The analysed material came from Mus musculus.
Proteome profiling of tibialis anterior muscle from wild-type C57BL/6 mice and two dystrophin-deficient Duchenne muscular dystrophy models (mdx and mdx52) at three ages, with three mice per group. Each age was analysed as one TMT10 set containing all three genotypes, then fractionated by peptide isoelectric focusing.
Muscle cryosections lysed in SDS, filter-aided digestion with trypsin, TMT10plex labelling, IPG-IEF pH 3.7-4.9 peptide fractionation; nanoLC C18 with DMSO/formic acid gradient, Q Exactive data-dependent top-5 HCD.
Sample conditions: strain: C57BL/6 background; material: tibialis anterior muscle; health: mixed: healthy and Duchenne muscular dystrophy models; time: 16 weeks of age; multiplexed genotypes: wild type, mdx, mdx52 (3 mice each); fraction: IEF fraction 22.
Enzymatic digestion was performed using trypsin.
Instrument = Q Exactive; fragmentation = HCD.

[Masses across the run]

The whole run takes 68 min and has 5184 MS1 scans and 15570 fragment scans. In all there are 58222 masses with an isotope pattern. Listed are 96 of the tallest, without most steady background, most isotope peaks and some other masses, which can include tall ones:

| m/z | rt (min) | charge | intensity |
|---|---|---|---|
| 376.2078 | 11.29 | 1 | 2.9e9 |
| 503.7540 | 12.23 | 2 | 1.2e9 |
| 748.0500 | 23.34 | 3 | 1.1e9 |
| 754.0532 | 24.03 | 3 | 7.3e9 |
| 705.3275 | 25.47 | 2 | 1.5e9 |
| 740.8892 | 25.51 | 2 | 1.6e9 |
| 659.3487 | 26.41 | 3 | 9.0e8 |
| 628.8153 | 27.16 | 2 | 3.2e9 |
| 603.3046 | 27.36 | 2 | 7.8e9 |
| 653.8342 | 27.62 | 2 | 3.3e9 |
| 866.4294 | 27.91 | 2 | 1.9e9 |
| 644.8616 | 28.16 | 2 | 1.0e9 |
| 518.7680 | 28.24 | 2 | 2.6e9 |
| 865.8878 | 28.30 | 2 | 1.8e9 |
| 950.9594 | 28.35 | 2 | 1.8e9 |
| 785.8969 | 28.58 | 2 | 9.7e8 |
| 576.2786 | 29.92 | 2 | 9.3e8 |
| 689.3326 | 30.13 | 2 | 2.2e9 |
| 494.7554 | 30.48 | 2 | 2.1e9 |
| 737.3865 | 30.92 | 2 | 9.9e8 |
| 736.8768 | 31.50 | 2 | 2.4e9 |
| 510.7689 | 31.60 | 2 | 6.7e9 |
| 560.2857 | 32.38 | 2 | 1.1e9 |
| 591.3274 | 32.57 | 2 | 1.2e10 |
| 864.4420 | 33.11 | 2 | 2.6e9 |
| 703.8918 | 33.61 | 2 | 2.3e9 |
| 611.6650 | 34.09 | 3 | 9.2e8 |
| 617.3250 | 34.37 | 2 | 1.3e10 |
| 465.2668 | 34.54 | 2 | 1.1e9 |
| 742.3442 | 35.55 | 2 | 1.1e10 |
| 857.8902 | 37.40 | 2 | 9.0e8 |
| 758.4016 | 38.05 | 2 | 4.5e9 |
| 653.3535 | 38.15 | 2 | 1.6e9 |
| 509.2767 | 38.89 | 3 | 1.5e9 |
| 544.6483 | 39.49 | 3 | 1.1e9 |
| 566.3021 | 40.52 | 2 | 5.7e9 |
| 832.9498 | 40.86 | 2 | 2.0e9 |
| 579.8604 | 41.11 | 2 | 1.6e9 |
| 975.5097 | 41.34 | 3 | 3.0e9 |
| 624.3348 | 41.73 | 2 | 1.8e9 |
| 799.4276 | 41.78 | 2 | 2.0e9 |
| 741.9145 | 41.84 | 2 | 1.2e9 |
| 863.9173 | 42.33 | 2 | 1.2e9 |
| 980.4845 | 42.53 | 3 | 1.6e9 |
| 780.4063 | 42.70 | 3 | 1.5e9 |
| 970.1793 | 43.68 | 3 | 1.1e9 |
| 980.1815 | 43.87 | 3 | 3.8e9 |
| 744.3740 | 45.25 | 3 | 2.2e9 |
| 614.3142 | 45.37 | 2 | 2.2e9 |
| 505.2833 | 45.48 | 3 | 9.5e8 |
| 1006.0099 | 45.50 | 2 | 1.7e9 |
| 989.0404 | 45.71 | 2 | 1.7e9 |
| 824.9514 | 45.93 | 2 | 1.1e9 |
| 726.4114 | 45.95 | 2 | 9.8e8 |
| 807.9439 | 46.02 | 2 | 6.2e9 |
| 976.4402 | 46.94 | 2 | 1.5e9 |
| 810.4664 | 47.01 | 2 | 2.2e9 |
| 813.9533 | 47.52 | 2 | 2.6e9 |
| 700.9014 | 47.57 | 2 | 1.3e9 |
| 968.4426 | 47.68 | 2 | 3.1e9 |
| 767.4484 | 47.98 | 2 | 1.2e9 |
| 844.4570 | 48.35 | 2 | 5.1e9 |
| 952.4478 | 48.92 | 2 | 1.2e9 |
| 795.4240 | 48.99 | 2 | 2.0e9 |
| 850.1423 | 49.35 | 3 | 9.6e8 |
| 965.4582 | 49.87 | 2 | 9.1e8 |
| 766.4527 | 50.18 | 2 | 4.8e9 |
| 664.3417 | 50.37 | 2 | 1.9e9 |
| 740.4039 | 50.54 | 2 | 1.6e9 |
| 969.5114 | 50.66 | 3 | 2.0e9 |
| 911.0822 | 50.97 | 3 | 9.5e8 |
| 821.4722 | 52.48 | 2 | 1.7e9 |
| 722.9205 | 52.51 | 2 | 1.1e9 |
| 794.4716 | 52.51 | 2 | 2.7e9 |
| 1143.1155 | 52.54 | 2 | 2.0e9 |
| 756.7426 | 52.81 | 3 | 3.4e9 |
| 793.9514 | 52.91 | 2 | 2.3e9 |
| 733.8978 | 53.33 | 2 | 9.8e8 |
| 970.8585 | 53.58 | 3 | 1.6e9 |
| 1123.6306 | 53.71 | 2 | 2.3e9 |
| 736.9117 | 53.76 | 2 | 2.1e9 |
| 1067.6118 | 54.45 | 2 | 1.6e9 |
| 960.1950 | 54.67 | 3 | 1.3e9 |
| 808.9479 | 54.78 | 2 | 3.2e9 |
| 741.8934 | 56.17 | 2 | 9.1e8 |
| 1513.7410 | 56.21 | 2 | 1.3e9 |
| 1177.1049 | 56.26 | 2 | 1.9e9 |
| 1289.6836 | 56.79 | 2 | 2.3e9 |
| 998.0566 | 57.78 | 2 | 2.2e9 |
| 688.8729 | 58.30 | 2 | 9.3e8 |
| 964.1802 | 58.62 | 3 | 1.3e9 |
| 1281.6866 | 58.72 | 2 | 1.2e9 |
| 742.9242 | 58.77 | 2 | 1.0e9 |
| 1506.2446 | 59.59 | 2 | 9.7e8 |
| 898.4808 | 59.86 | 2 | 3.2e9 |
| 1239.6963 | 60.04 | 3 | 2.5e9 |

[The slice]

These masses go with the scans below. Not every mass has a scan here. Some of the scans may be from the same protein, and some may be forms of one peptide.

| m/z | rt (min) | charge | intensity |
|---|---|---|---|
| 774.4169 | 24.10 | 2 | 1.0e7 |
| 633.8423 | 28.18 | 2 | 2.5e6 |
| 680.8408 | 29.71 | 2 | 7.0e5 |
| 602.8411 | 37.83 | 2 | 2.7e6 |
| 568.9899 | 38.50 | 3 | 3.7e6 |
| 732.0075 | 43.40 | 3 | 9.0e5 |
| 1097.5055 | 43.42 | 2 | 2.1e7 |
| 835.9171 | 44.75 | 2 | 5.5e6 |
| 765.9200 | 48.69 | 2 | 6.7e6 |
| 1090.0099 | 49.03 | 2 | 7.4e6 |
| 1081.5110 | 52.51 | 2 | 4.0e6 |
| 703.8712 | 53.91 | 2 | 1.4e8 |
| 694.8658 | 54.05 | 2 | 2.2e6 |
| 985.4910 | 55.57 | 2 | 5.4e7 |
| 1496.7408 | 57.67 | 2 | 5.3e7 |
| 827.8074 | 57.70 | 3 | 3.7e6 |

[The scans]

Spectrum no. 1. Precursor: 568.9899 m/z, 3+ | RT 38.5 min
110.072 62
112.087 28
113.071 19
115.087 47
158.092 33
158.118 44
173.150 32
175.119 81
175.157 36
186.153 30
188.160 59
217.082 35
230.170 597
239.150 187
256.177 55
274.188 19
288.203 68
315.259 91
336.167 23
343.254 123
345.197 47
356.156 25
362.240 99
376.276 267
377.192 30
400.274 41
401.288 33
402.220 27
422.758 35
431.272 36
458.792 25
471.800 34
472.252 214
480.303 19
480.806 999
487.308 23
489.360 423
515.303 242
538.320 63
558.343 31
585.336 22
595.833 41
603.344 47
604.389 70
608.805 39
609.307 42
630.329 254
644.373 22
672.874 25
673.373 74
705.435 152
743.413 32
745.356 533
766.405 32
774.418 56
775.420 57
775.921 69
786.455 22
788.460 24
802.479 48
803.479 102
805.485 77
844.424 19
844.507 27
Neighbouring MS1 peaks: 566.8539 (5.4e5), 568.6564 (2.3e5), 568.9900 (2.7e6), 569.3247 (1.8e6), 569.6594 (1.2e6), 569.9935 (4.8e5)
First choice: [TMT6plex]-LGDDDVRTDLK[TMT6plex] (0.99)
From: Caprin-1 (Caprin1, Q60865)
Fragment assignments: 112.087 = R-NH3 immonium, 217.082 = TD internal, 230.170 = intact tag, 256.177 = VR internal, 315.259 = a1, 343.254 = b1, 376.276 = y1, 400.274 = b2, 422.758 = y5-NH3++, 431.272 = y5++, 471.800 = y6-H2O++, 472.252 = DVRT internal, 480.806 = y6++, 487.308 = a3, 489.360 = y2, 515.303 = b3, 538.320 = y7++, 595.833 = y8++, 604.389 = y3, 608.805 = b9++, 609.307 = b9++ isotope, 630.329 = b4, 705.435 = y4, 745.356 = b5, 844.424 = b6, 844.507 = y5-NH3

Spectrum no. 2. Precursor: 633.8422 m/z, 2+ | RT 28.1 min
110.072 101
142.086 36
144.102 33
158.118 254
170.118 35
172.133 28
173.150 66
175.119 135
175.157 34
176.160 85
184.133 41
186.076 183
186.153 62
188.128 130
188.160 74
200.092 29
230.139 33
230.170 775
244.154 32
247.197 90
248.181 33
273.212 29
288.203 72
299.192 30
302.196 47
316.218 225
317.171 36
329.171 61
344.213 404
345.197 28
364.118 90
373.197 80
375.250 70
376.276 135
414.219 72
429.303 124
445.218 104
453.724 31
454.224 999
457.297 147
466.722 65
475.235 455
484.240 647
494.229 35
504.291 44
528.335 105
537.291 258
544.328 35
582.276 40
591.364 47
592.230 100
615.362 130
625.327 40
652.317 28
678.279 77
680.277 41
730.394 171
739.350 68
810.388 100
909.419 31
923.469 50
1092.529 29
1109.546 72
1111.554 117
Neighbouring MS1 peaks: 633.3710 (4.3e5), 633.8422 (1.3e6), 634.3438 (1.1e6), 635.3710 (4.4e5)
First choice: [TMT6plex]-NLADSPQHR (0.90)
From: Armadillo repeat-containing protein 5 (Armc5, Q5EBP3)
Fragment assignments: 110.072 = H immonium, 175.119 = y1, 230.170 = intact tag, 316.218 = a1, 344.213 = b1, 429.303 = a2, 453.724 = y8-NH3++, 457.297 = b2, 528.335 = b3, 537.291 = y4, 625.327 = p-NH3++, 730.394 = b5, 739.350 = y6, 810.388 = y7, 923.469 = y8

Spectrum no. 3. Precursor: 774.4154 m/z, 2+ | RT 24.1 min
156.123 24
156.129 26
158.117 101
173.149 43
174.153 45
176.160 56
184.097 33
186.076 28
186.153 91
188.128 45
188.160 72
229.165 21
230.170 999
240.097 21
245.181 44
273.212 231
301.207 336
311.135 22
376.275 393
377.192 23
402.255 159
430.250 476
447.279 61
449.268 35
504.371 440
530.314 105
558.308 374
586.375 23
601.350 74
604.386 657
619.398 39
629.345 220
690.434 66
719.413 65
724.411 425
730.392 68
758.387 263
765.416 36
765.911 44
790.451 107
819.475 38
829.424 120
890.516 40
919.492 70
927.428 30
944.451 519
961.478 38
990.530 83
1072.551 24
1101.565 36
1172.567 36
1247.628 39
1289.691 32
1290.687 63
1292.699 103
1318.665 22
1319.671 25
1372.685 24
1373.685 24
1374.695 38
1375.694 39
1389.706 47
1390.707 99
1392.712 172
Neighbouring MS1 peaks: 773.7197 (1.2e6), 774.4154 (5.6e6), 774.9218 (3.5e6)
First choice: [TMT6plex]-AEQAEADK[Succinyl]K[TMT6plex] (0.90)
From: Tropomyosin alpha-1 chain (Tpm1, P58771) (or a close relative)
Fragment assignments: 230.170 = intact tag, 273.212 = a1, 301.207 = b1, 376.275 = y1, 402.255 = a2, 430.250 = b2, 530.314 = a3, 558.308 = b3, 586.375 = y2-H2O, 601.350 = a4, 604.386 = y2, 629.345 = b4, 719.413 = y3, 730.392 = a5, 758.387 = b5, 765.416 = p-H2O++, 765.911 = p-NH3++, 790.451 = y4, 829.424 = b6, 919.492 = y5, 927.428 = b7-NH3, 944.451 = b7, 990.530 = y6, 1101.565 = y7-NH3, 1172.567 = b8, 1247.628 = y8

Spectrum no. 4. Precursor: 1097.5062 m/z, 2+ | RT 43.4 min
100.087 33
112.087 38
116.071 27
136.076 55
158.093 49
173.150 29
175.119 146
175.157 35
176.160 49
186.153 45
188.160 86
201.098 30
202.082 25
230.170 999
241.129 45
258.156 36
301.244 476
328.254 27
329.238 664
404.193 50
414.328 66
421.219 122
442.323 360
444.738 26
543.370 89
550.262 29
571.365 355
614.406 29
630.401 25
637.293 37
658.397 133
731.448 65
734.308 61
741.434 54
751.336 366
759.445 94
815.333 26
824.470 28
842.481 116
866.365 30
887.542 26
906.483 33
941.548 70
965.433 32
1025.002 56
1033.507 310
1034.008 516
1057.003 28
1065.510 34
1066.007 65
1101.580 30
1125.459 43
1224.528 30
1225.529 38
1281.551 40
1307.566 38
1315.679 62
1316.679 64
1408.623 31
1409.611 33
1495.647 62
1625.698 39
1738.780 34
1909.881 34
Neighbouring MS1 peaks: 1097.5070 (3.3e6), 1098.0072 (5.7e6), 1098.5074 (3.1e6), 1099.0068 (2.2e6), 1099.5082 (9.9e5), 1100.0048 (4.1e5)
First choice: [TMT6plex]-VLESTM[Oxidation]VC[Carbamidomethyl]VDNSEYM[Oxidation]R (0.99)
From: 26S proteasome non-ATPase regulatory subunit 4 (Psmd4, O35226)
Fragment assignments: 112.087 = R-NH3 immonium, 136.076 = Y immonium, 158.093 = y1-NH3, 175.119 = y1, 230.170 = intact tag, 258.156 = y2-CH4SO, 301.244 = a1, 329.238 = b1, 414.328 = a2, 421.219 = y3-CH4SO, 442.323 = b2, 543.370 = a3, 550.262 = y4-CH4SO, 571.365 = b3, 630.401 = a4, 637.293 = y5-CH4SO, 658.397 = b4, 731.448 = a5, 741.434 = b5-H2O, 751.336 = y6-CH4SO, 759.445 = b5, 815.333 = y6, 842.481 = b6-CH4SO, 866.365 = y7-CH4SO, 906.483 = b6, 941.548 = b7-CH4SO, 965.433 = y8-CH4SO, 1065.510 = p-CH4SO++, 1066.007 = p-CH4SO++ isotope, 1101.580 = b8-CH4SO, 1125.459 = y9-CH4SO, 1224.528 = y10-CH4SO, 1225.529 = y10-CH4SO isotope, 1315.679 = b10-CH4SO, 1316.679 = b10-CH4SO isotope

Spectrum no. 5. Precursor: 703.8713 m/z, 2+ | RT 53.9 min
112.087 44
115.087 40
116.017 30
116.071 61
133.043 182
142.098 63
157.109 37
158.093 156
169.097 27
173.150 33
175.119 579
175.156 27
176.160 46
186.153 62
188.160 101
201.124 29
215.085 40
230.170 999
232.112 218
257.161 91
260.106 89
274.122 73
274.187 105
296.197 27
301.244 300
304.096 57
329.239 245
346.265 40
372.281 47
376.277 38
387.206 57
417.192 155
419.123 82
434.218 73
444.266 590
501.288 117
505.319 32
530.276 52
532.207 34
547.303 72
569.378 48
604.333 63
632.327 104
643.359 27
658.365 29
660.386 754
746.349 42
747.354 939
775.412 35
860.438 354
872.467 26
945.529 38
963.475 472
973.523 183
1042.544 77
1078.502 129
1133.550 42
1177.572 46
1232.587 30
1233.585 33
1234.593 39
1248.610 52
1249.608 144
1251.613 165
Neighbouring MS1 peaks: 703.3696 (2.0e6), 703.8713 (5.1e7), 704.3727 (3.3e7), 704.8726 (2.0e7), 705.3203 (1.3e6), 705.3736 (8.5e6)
First choice: [TMT6plex]-VDGMDILC[Carbamidomethyl]VR (0.99)
From: Pyruvate dehydrogenase E1 component subunit alpha, somatic form, mitochondrial (Pdha1, P35486)
Fragment assignments: 112.087 = R-NH3 immonium, 133.043 = C(cam) immonium, 157.109 = y1-H2O, 158.093 = y1-NH3, 175.119 = y1, 230.170 = intact tag, 232.112 = C[Carbamidomethyl]V-CO internal, 257.161 = y2-NH3, 260.106 = C[Carbamidomethyl]V internal, 274.122 = LC[Carbamidomethyl] internal, 274.187 = y2, 301.244 = a1, 304.096 = DGM internal, 329.239 = b1, 387.206 = ILC[Carbamidomethyl] internal, 417.192 = y3-NH3, 419.123 = DGMD internal, 434.218 = y3, 444.266 = b2, 501.288 = b3, 530.276 = y4-NH3, 547.303 = y4, 604.333 = a4, 632.327 = b4, 643.359 = y5-NH3, 660.386 = y5, 747.354 = b5, 775.412 = y6, 860.438 = b6, 945.529 = a7, 963.475 = y8, 973.523 = b7, 1078.502 = y9, 1133.550 = b8

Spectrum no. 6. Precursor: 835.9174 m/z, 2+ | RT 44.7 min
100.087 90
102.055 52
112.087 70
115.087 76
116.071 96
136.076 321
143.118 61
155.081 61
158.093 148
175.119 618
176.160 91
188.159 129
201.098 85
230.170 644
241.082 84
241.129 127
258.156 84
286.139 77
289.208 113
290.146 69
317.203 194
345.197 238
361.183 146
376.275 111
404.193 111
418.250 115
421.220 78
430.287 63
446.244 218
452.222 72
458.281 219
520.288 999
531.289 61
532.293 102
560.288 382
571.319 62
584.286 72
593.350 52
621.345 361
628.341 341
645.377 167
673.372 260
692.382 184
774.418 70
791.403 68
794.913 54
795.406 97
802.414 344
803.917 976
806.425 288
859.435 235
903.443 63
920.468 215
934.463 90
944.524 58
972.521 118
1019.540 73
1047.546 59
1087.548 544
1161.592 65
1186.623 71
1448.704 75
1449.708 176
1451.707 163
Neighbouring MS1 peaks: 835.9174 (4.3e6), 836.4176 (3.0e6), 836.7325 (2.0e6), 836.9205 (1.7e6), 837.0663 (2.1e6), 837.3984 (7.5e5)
First choice: [TMT6plex]-SENLEGLDVYM[Oxidation]R (0.99)
From: Protein SAAL1 (Saal1, Q9D2C2)
Fragment assignments: 102.055 = E immonium, 112.087 = R-NH3 immonium, 136.076 = Y immonium, 158.093 = y1-NH3, 175.119 = y1, 230.170 = intact tag, 258.156 = y2-CH4SO, 286.139 = GLD internal, 289.208 = a1, 317.203 = b1, 418.250 = a2, 421.220 = y3-CH4SO, 446.244 = b2, 520.288 = y4-CH4SO, 532.293 = a3, 560.288 = b3, 584.286 = y4, 645.377 = a4, 673.372 = b4, 774.418 = a5, 802.414 = b5, 803.917 = p-CH4SO++, 859.435 = b6, 934.463 = y8-CH4SO, 944.524 = a7, 972.521 = b7, 1047.546 = y9-CH4SO, 1087.548 = b8, 1161.592 = y10-CH4SO, 1186.623 = b9

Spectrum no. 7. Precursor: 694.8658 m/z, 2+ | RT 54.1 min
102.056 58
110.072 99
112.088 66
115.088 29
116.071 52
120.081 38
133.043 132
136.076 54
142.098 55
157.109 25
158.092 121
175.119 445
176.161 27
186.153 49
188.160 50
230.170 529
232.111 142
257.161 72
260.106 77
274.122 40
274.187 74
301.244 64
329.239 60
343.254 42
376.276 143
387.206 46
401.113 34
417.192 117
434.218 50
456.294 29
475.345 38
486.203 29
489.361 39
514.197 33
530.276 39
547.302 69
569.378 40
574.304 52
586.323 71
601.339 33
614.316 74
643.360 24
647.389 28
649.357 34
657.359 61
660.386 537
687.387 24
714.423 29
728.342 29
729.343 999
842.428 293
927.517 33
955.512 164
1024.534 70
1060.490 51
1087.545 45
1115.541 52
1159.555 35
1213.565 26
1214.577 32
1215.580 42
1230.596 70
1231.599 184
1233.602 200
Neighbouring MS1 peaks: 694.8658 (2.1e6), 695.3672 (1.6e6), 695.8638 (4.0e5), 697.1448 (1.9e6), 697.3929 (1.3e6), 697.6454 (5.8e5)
Relative to scan 5, the neutral mass is about 18.01 Da lighter. The peaks in common include that scan's b1, y1, y2, y3, y4 and y5. Moved by the same mass: scan 5's b4 to 614.316, b5 to 729.343, b6 to 842.428, b7 to 955.512, b8 to 1115.541.
First choice: [TMT6plex]-VD[Dehydrated]GMDILC[Carbamidomethyl]VR (0.85)
From: Pyruvate dehydrogenase E1 component subunit alpha, somatic form, mitochondrial (Pdha1, P35486)
Fragment assignments: 112.088 = R-NH3 immonium, 133.043 = C(cam) immonium, 157.109 = y1-H2O, 158.092 = y1-NH3, 175.119 = y1, 230.170 = intact tag, 232.111 = C[Carbamidomethyl]V-CO internal, 257.161 = y2-NH3, 260.106 = C[Carbamidomethyl]V internal, 274.122 = LC[Carbamidomethyl] internal, 274.187 = y2, 301.244 = a1, 329.239 = b1, 387.206 = ILC[Carbamidomethyl] internal, 401.113 = D[Dehydrated]GMD internal, 417.192 = y3-NH3, 434.218 = y3, 530.276 = y4-NH3, 547.302 = y4, 586.323 = a4, 614.316 = b4, 643.360 = y5-NH3, 660.386 = y5, 729.343 = b5, 842.428 = b6, 927.517 = a7, 955.512 = b7, 1060.490 = y9, 1087.545 = a8, 1115.541 = b8

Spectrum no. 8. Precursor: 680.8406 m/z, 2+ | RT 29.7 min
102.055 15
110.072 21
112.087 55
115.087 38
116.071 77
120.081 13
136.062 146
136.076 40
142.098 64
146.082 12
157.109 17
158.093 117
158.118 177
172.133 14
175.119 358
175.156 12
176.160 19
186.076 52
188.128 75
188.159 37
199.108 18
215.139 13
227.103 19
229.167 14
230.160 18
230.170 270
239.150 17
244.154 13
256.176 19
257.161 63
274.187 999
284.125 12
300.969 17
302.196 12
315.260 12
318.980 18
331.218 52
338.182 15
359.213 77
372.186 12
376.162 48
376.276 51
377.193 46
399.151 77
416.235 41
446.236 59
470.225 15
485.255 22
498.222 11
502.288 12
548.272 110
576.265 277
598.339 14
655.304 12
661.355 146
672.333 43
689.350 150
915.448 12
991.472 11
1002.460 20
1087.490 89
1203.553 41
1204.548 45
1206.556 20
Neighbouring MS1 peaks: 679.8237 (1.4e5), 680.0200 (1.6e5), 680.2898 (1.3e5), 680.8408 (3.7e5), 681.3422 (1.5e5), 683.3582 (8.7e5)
First choice: [TMT6plex]-EGC[Carbamidomethyl]IPEGDVR (0.99)
From: Adhesion G protein-coupled receptor L2 (Adgrl2, Q8JZZ7)
Fragment assignments: 102.055 = E immonium, 112.087 = R-NH3 immonium, 157.109 = y1-H2O, 158.093 = y1-NH3, 175.119 = y1, 199.108 = PE-CO internal, 227.103 = PE internal, 230.170 = intact tag, 256.176 = y2-H2O, 257.161 = y2-NH3, 274.187 = y2, 284.125 = PEG internal, 331.218 = a1, 359.213 = b1, 372.186 = y3-NH3, 399.151 = PEGD internal, 416.235 = b2, 446.236 = y4, 498.222 = PEGDV internal, 548.272 = a3, 576.265 = b3, 655.304 = y6-NH3, 661.355 = a4, 672.333 = y6, 689.350 = b4, 915.448 = b6, 1002.460 = y9, 1087.490 = b8

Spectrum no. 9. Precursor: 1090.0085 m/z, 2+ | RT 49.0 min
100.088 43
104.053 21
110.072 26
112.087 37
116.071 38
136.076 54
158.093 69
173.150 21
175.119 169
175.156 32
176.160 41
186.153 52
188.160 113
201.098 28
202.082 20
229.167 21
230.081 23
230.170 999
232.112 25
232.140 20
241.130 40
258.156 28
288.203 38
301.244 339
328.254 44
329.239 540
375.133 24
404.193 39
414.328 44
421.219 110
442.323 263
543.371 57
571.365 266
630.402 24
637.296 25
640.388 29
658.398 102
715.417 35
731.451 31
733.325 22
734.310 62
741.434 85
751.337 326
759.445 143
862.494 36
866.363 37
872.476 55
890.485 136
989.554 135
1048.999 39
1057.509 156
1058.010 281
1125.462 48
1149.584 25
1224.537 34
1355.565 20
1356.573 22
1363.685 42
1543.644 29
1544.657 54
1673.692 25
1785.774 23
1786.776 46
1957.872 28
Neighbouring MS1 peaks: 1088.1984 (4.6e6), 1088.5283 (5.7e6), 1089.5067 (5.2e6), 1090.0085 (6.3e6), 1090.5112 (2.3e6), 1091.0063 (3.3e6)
First choice: [TMT6plex]-VLESTMVC[Carbamidomethyl]VDNSEYM[Oxidation]R as its M+1 isotope (0.99)
From: 26S proteasome non-ATPase regulatory subunit 4 (Psmd4, O35226)
Fragment assignments: 104.053 = M immonium, 112.087 = R-NH3 immonium, 136.076 = Y immonium, 158.093 = y1-NH3, 175.119 = y1, 202.082 = NS internal, 230.170 = intact tag, 258.156 = y2-CH4SO, 301.244 = a1, 329.239 = b1, 375.133 = C[Carbamidomethyl]VD internal, 414.328 = a2, 421.219 = y3-CH4SO, 442.323 = b2, 543.371 = a3, 571.365 = b3, 630.402 = a4, 637.296 = y5-CH4SO, 640.388 = b4-H2O, 658.398 = b4, 731.451 = a5, 741.434 = b5-H2O, 751.337 = y6-CH4SO, 759.445 = b5, 862.494 = a6, 866.363 = y7-CH4SO, 872.476 = b6-H2O, 890.485 = b6, 989.554 = b7, 1057.509 = p-CH4SO++, 1058.010 = p-CH4SO++ isotope, 1125.462 = y9-CH4SO, 1149.584 = b8, 1224.537 = y10-CH4SO, 1355.565 = y11-CH4SO, 1356.573 = y11-CH4SO isotope, 1363.685 = b10, 1543.644 = y13-CH4SO, 1544.657 = y13-CH4SO isotope, 1785.774 = y15-CH4SO, 1786.776 = y15-CH4SO isotope

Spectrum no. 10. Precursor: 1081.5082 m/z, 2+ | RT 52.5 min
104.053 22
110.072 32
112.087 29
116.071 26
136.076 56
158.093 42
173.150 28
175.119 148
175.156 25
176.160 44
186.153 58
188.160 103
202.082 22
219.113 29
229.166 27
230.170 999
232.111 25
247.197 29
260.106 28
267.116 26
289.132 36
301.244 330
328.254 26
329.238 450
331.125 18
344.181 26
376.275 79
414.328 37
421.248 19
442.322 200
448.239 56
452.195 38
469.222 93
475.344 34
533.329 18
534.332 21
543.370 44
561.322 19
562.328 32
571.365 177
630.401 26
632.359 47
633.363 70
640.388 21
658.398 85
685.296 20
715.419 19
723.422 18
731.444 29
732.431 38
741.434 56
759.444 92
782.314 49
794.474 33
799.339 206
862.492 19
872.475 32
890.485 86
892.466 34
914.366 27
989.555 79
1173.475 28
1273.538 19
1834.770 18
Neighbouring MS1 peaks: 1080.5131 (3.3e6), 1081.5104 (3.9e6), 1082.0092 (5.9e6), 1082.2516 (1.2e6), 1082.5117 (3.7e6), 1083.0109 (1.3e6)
Relative to scan 4, the neutral mass is about 32.00 Da lighter. The peaks in common include that scan's b1, b2, b3, b4, b5 and y1.
First choice: [TMT6plex]-VLESTMVC[Carbamidomethyl]VDNSEYMR (0.99)
From: 26S proteasome non-ATPase regulatory subunit 4 (Psmd4, O35226)
Fragment assignments: 104.053 = M immonium, 112.087 = R-NH3 immonium, 136.076 = Y immonium, 158.093 = y1-NH3, 175.119 = y1, 202.082 = NS internal, 230.170 = intact tag, 232.111 = VC[Carbamidomethyl]-CO internal, 260.106 = VC[Carbamidomethyl] internal, 289.132 = y2-NH3, 301.244 = a1, 329.238 = b1, 331.125 = NSE internal, 414.328 = a2, 442.322 = b2, 452.195 = y3-NH3, 469.222 = y3, 543.370 = a3, 571.365 = b3, 630.401 = a4, 640.388 = b4-H2O, 658.398 = b4, 685.296 = y5, 741.434 = b5-H2O, 759.444 = b5, 782.314 = y6-NH3, 799.339 = y6, 862.492 = a6, 872.475 = b6-H2O, 890.485 = b6, 914.366 = y7, 989.555 = b7, 1173.475 = y9

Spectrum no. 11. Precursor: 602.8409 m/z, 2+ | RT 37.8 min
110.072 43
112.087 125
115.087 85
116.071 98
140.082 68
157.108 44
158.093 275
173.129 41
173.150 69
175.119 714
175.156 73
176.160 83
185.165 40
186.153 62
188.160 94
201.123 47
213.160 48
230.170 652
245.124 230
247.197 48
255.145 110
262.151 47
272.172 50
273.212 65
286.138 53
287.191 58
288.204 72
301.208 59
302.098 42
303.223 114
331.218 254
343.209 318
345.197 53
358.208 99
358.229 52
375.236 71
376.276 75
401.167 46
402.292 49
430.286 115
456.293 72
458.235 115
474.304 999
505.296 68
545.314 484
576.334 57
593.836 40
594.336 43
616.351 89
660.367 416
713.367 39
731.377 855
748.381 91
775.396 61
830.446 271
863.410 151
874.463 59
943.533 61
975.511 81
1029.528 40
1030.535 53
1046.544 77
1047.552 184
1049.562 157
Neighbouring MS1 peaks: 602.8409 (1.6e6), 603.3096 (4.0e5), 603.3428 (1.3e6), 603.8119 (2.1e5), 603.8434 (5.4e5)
First choice: [TMT6plex]-TVDADVLSR (0.99)
From: BOS complex subunit NCLN (Ncln, Q8VCM8)
Fragment assignments: 112.087 = R-NH3 immonium, 157.108 = y1-H2O, 158.093 = y1-NH3, 173.129 = LS-CO internal, 175.119 = y1, 185.165 = VL-CO internal, 201.123 = LS internal, 213.160 = VL internal, 230.170 = intact tag, 245.124 = y2-NH3, 262.151 = y2, 286.138 = VDA internal, 302.098 = DAD internal, 303.223 = a1, 331.218 = b1, 358.208 = y3-NH3, 375.236 = y3, 401.167 = VDAD internal, 402.292 = a2, 430.286 = b2, 456.293 = y4-H2O, 474.304 = y4, 545.314 = b3, 593.836 = p-H2O++, 594.336 = p-H2O++ isotope, 616.351 = b4, 660.367 = y6, 713.367 = b5-H2O, 731.377 = b5, 775.396 = y7, 830.446 = b6, 874.463 = y8, 943.533 = b7

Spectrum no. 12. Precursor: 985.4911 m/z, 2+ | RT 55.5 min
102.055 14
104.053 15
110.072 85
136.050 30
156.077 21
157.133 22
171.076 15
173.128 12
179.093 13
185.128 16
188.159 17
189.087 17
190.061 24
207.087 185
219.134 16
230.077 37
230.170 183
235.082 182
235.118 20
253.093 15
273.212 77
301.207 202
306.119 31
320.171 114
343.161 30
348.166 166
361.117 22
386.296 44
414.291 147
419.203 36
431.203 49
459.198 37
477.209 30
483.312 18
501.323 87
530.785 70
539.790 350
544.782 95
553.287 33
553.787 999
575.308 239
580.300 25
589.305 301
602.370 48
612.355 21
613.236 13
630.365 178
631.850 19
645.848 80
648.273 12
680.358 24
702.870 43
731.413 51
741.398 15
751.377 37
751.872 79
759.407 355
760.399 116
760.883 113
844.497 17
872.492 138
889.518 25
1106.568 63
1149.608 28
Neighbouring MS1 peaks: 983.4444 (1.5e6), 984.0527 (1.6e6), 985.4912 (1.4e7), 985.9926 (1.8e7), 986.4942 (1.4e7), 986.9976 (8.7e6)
First choice: [TMT6plex]-AISEELD[Dehydrated]HALNDMTSI (0.85)
From: Tropomyosin alpha-1 chain (Tpm1, P58771)
Fragment assignments: 102.055 = E immonium, 104.053 = M immonium, 110.072 = H immonium, 157.133 = AL-CO internal, 171.076 = TS-H2O internal, 185.128 = AL internal, 189.087 = TS internal, 207.087 = D[Dehydrated]H-CO internal, 219.134 = y2, 230.077 = ND internal, 230.170 = intact tag, 235.082 = D[Dehydrated]H internal, 273.212 = a1, 301.207 = b1, 306.119 = D[Dehydrated]HA internal, 343.161 = LND internal, 348.166 = LD[Dehydrated]H internal, 361.117 = NDM internal, 386.296 = a2, 414.291 = b2, 419.203 = LD[Dehydrated]HA internal, 477.209 = ELD[Dehydrated]H internal, 483.312 = b3-H2O, 501.323 = b3, 544.782 = b8-H2O++, 553.787 = b8++, 580.300 = b9-H2O++, 589.305 = b9++, 602.370 = a4, 612.355 = b4-H2O, 630.365 = b4, 645.848 = b10++, 702.870 = b11++, 731.413 = a5, 741.398 = b5-H2O, 751.377 = b12-H2O++, 751.872 = b12-NH3++, 759.407 = b5, 844.497 = a6, 872.492 = b6, 1106.568 = b8

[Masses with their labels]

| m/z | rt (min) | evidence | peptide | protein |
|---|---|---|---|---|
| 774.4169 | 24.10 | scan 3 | [TMT6plex]-AEQAEADK[Succinyl]K[TMT6plex] | Tpm1 (or a close relative) |
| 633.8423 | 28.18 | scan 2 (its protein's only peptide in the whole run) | [TMT6plex]-NLADSPQHR | Armc5 (rests on one peptide) |
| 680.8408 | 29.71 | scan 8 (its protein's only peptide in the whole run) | [TMT6plex]-EGC[Carbamidomethyl]IPEGDVR | Adgrl2 (rests on one peptide) |
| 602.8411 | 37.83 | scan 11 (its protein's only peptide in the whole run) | [TMT6plex]-TVDADVLSR | Ncln (rests on one peptide) |
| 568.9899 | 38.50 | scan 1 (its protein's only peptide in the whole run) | [TMT6plex]-LGDDDVRTDLK[TMT6plex] | Caprin1 (rests on one peptide) |
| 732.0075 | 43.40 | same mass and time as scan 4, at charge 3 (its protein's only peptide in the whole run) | [TMT6plex]-VLESTM[Oxidation]VC[Carbamidomethyl]VDNSEYM[Oxidation]R | Psmd4 (rests on one peptide) |
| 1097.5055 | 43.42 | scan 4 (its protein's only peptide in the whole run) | [TMT6plex]-VLESTM[Oxidation]VC[Carbamidomethyl]VDNSEYM[Oxidation]R | Psmd4 (rests on one peptide) |
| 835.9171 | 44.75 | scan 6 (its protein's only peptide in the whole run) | [TMT6plex]-SENLEGLDVYM[Oxidation]R | Saal1 (rests on one peptide) |
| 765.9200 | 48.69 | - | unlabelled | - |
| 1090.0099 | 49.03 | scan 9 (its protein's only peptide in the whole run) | [TMT6plex]-VLESTMVC[Carbamidomethyl]VDNSEYM[Oxidation]R as its M+1 isotope | Psmd4 (rests on one peptide) |
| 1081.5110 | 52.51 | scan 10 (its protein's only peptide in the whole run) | [TMT6plex]-VLESTMVC[Carbamidomethyl]VDNSEYMR | Psmd4 (rests on one peptide) |
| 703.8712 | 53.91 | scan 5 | [TMT6plex]-VDGMDILC[Carbamidomethyl]VR | Pdha1 |
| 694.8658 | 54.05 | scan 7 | [TMT6plex]-VD[Dehydrated]GMDILC[Carbamidomethyl]VR | Pdha1 |
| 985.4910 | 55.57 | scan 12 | [TMT6plex]-AISEELD[Dehydrated]HALNDMTSI | Tpm1 |
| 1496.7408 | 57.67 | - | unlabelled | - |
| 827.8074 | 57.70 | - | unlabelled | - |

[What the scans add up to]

- Scans 3 and 12: 2 peptides of Tropomyosin alpha-1 chain (Tpm1, P58771). These scans cover residues 22-30 and 269-284 of its 284 residues. 1 of the peptides could also come from a close relative.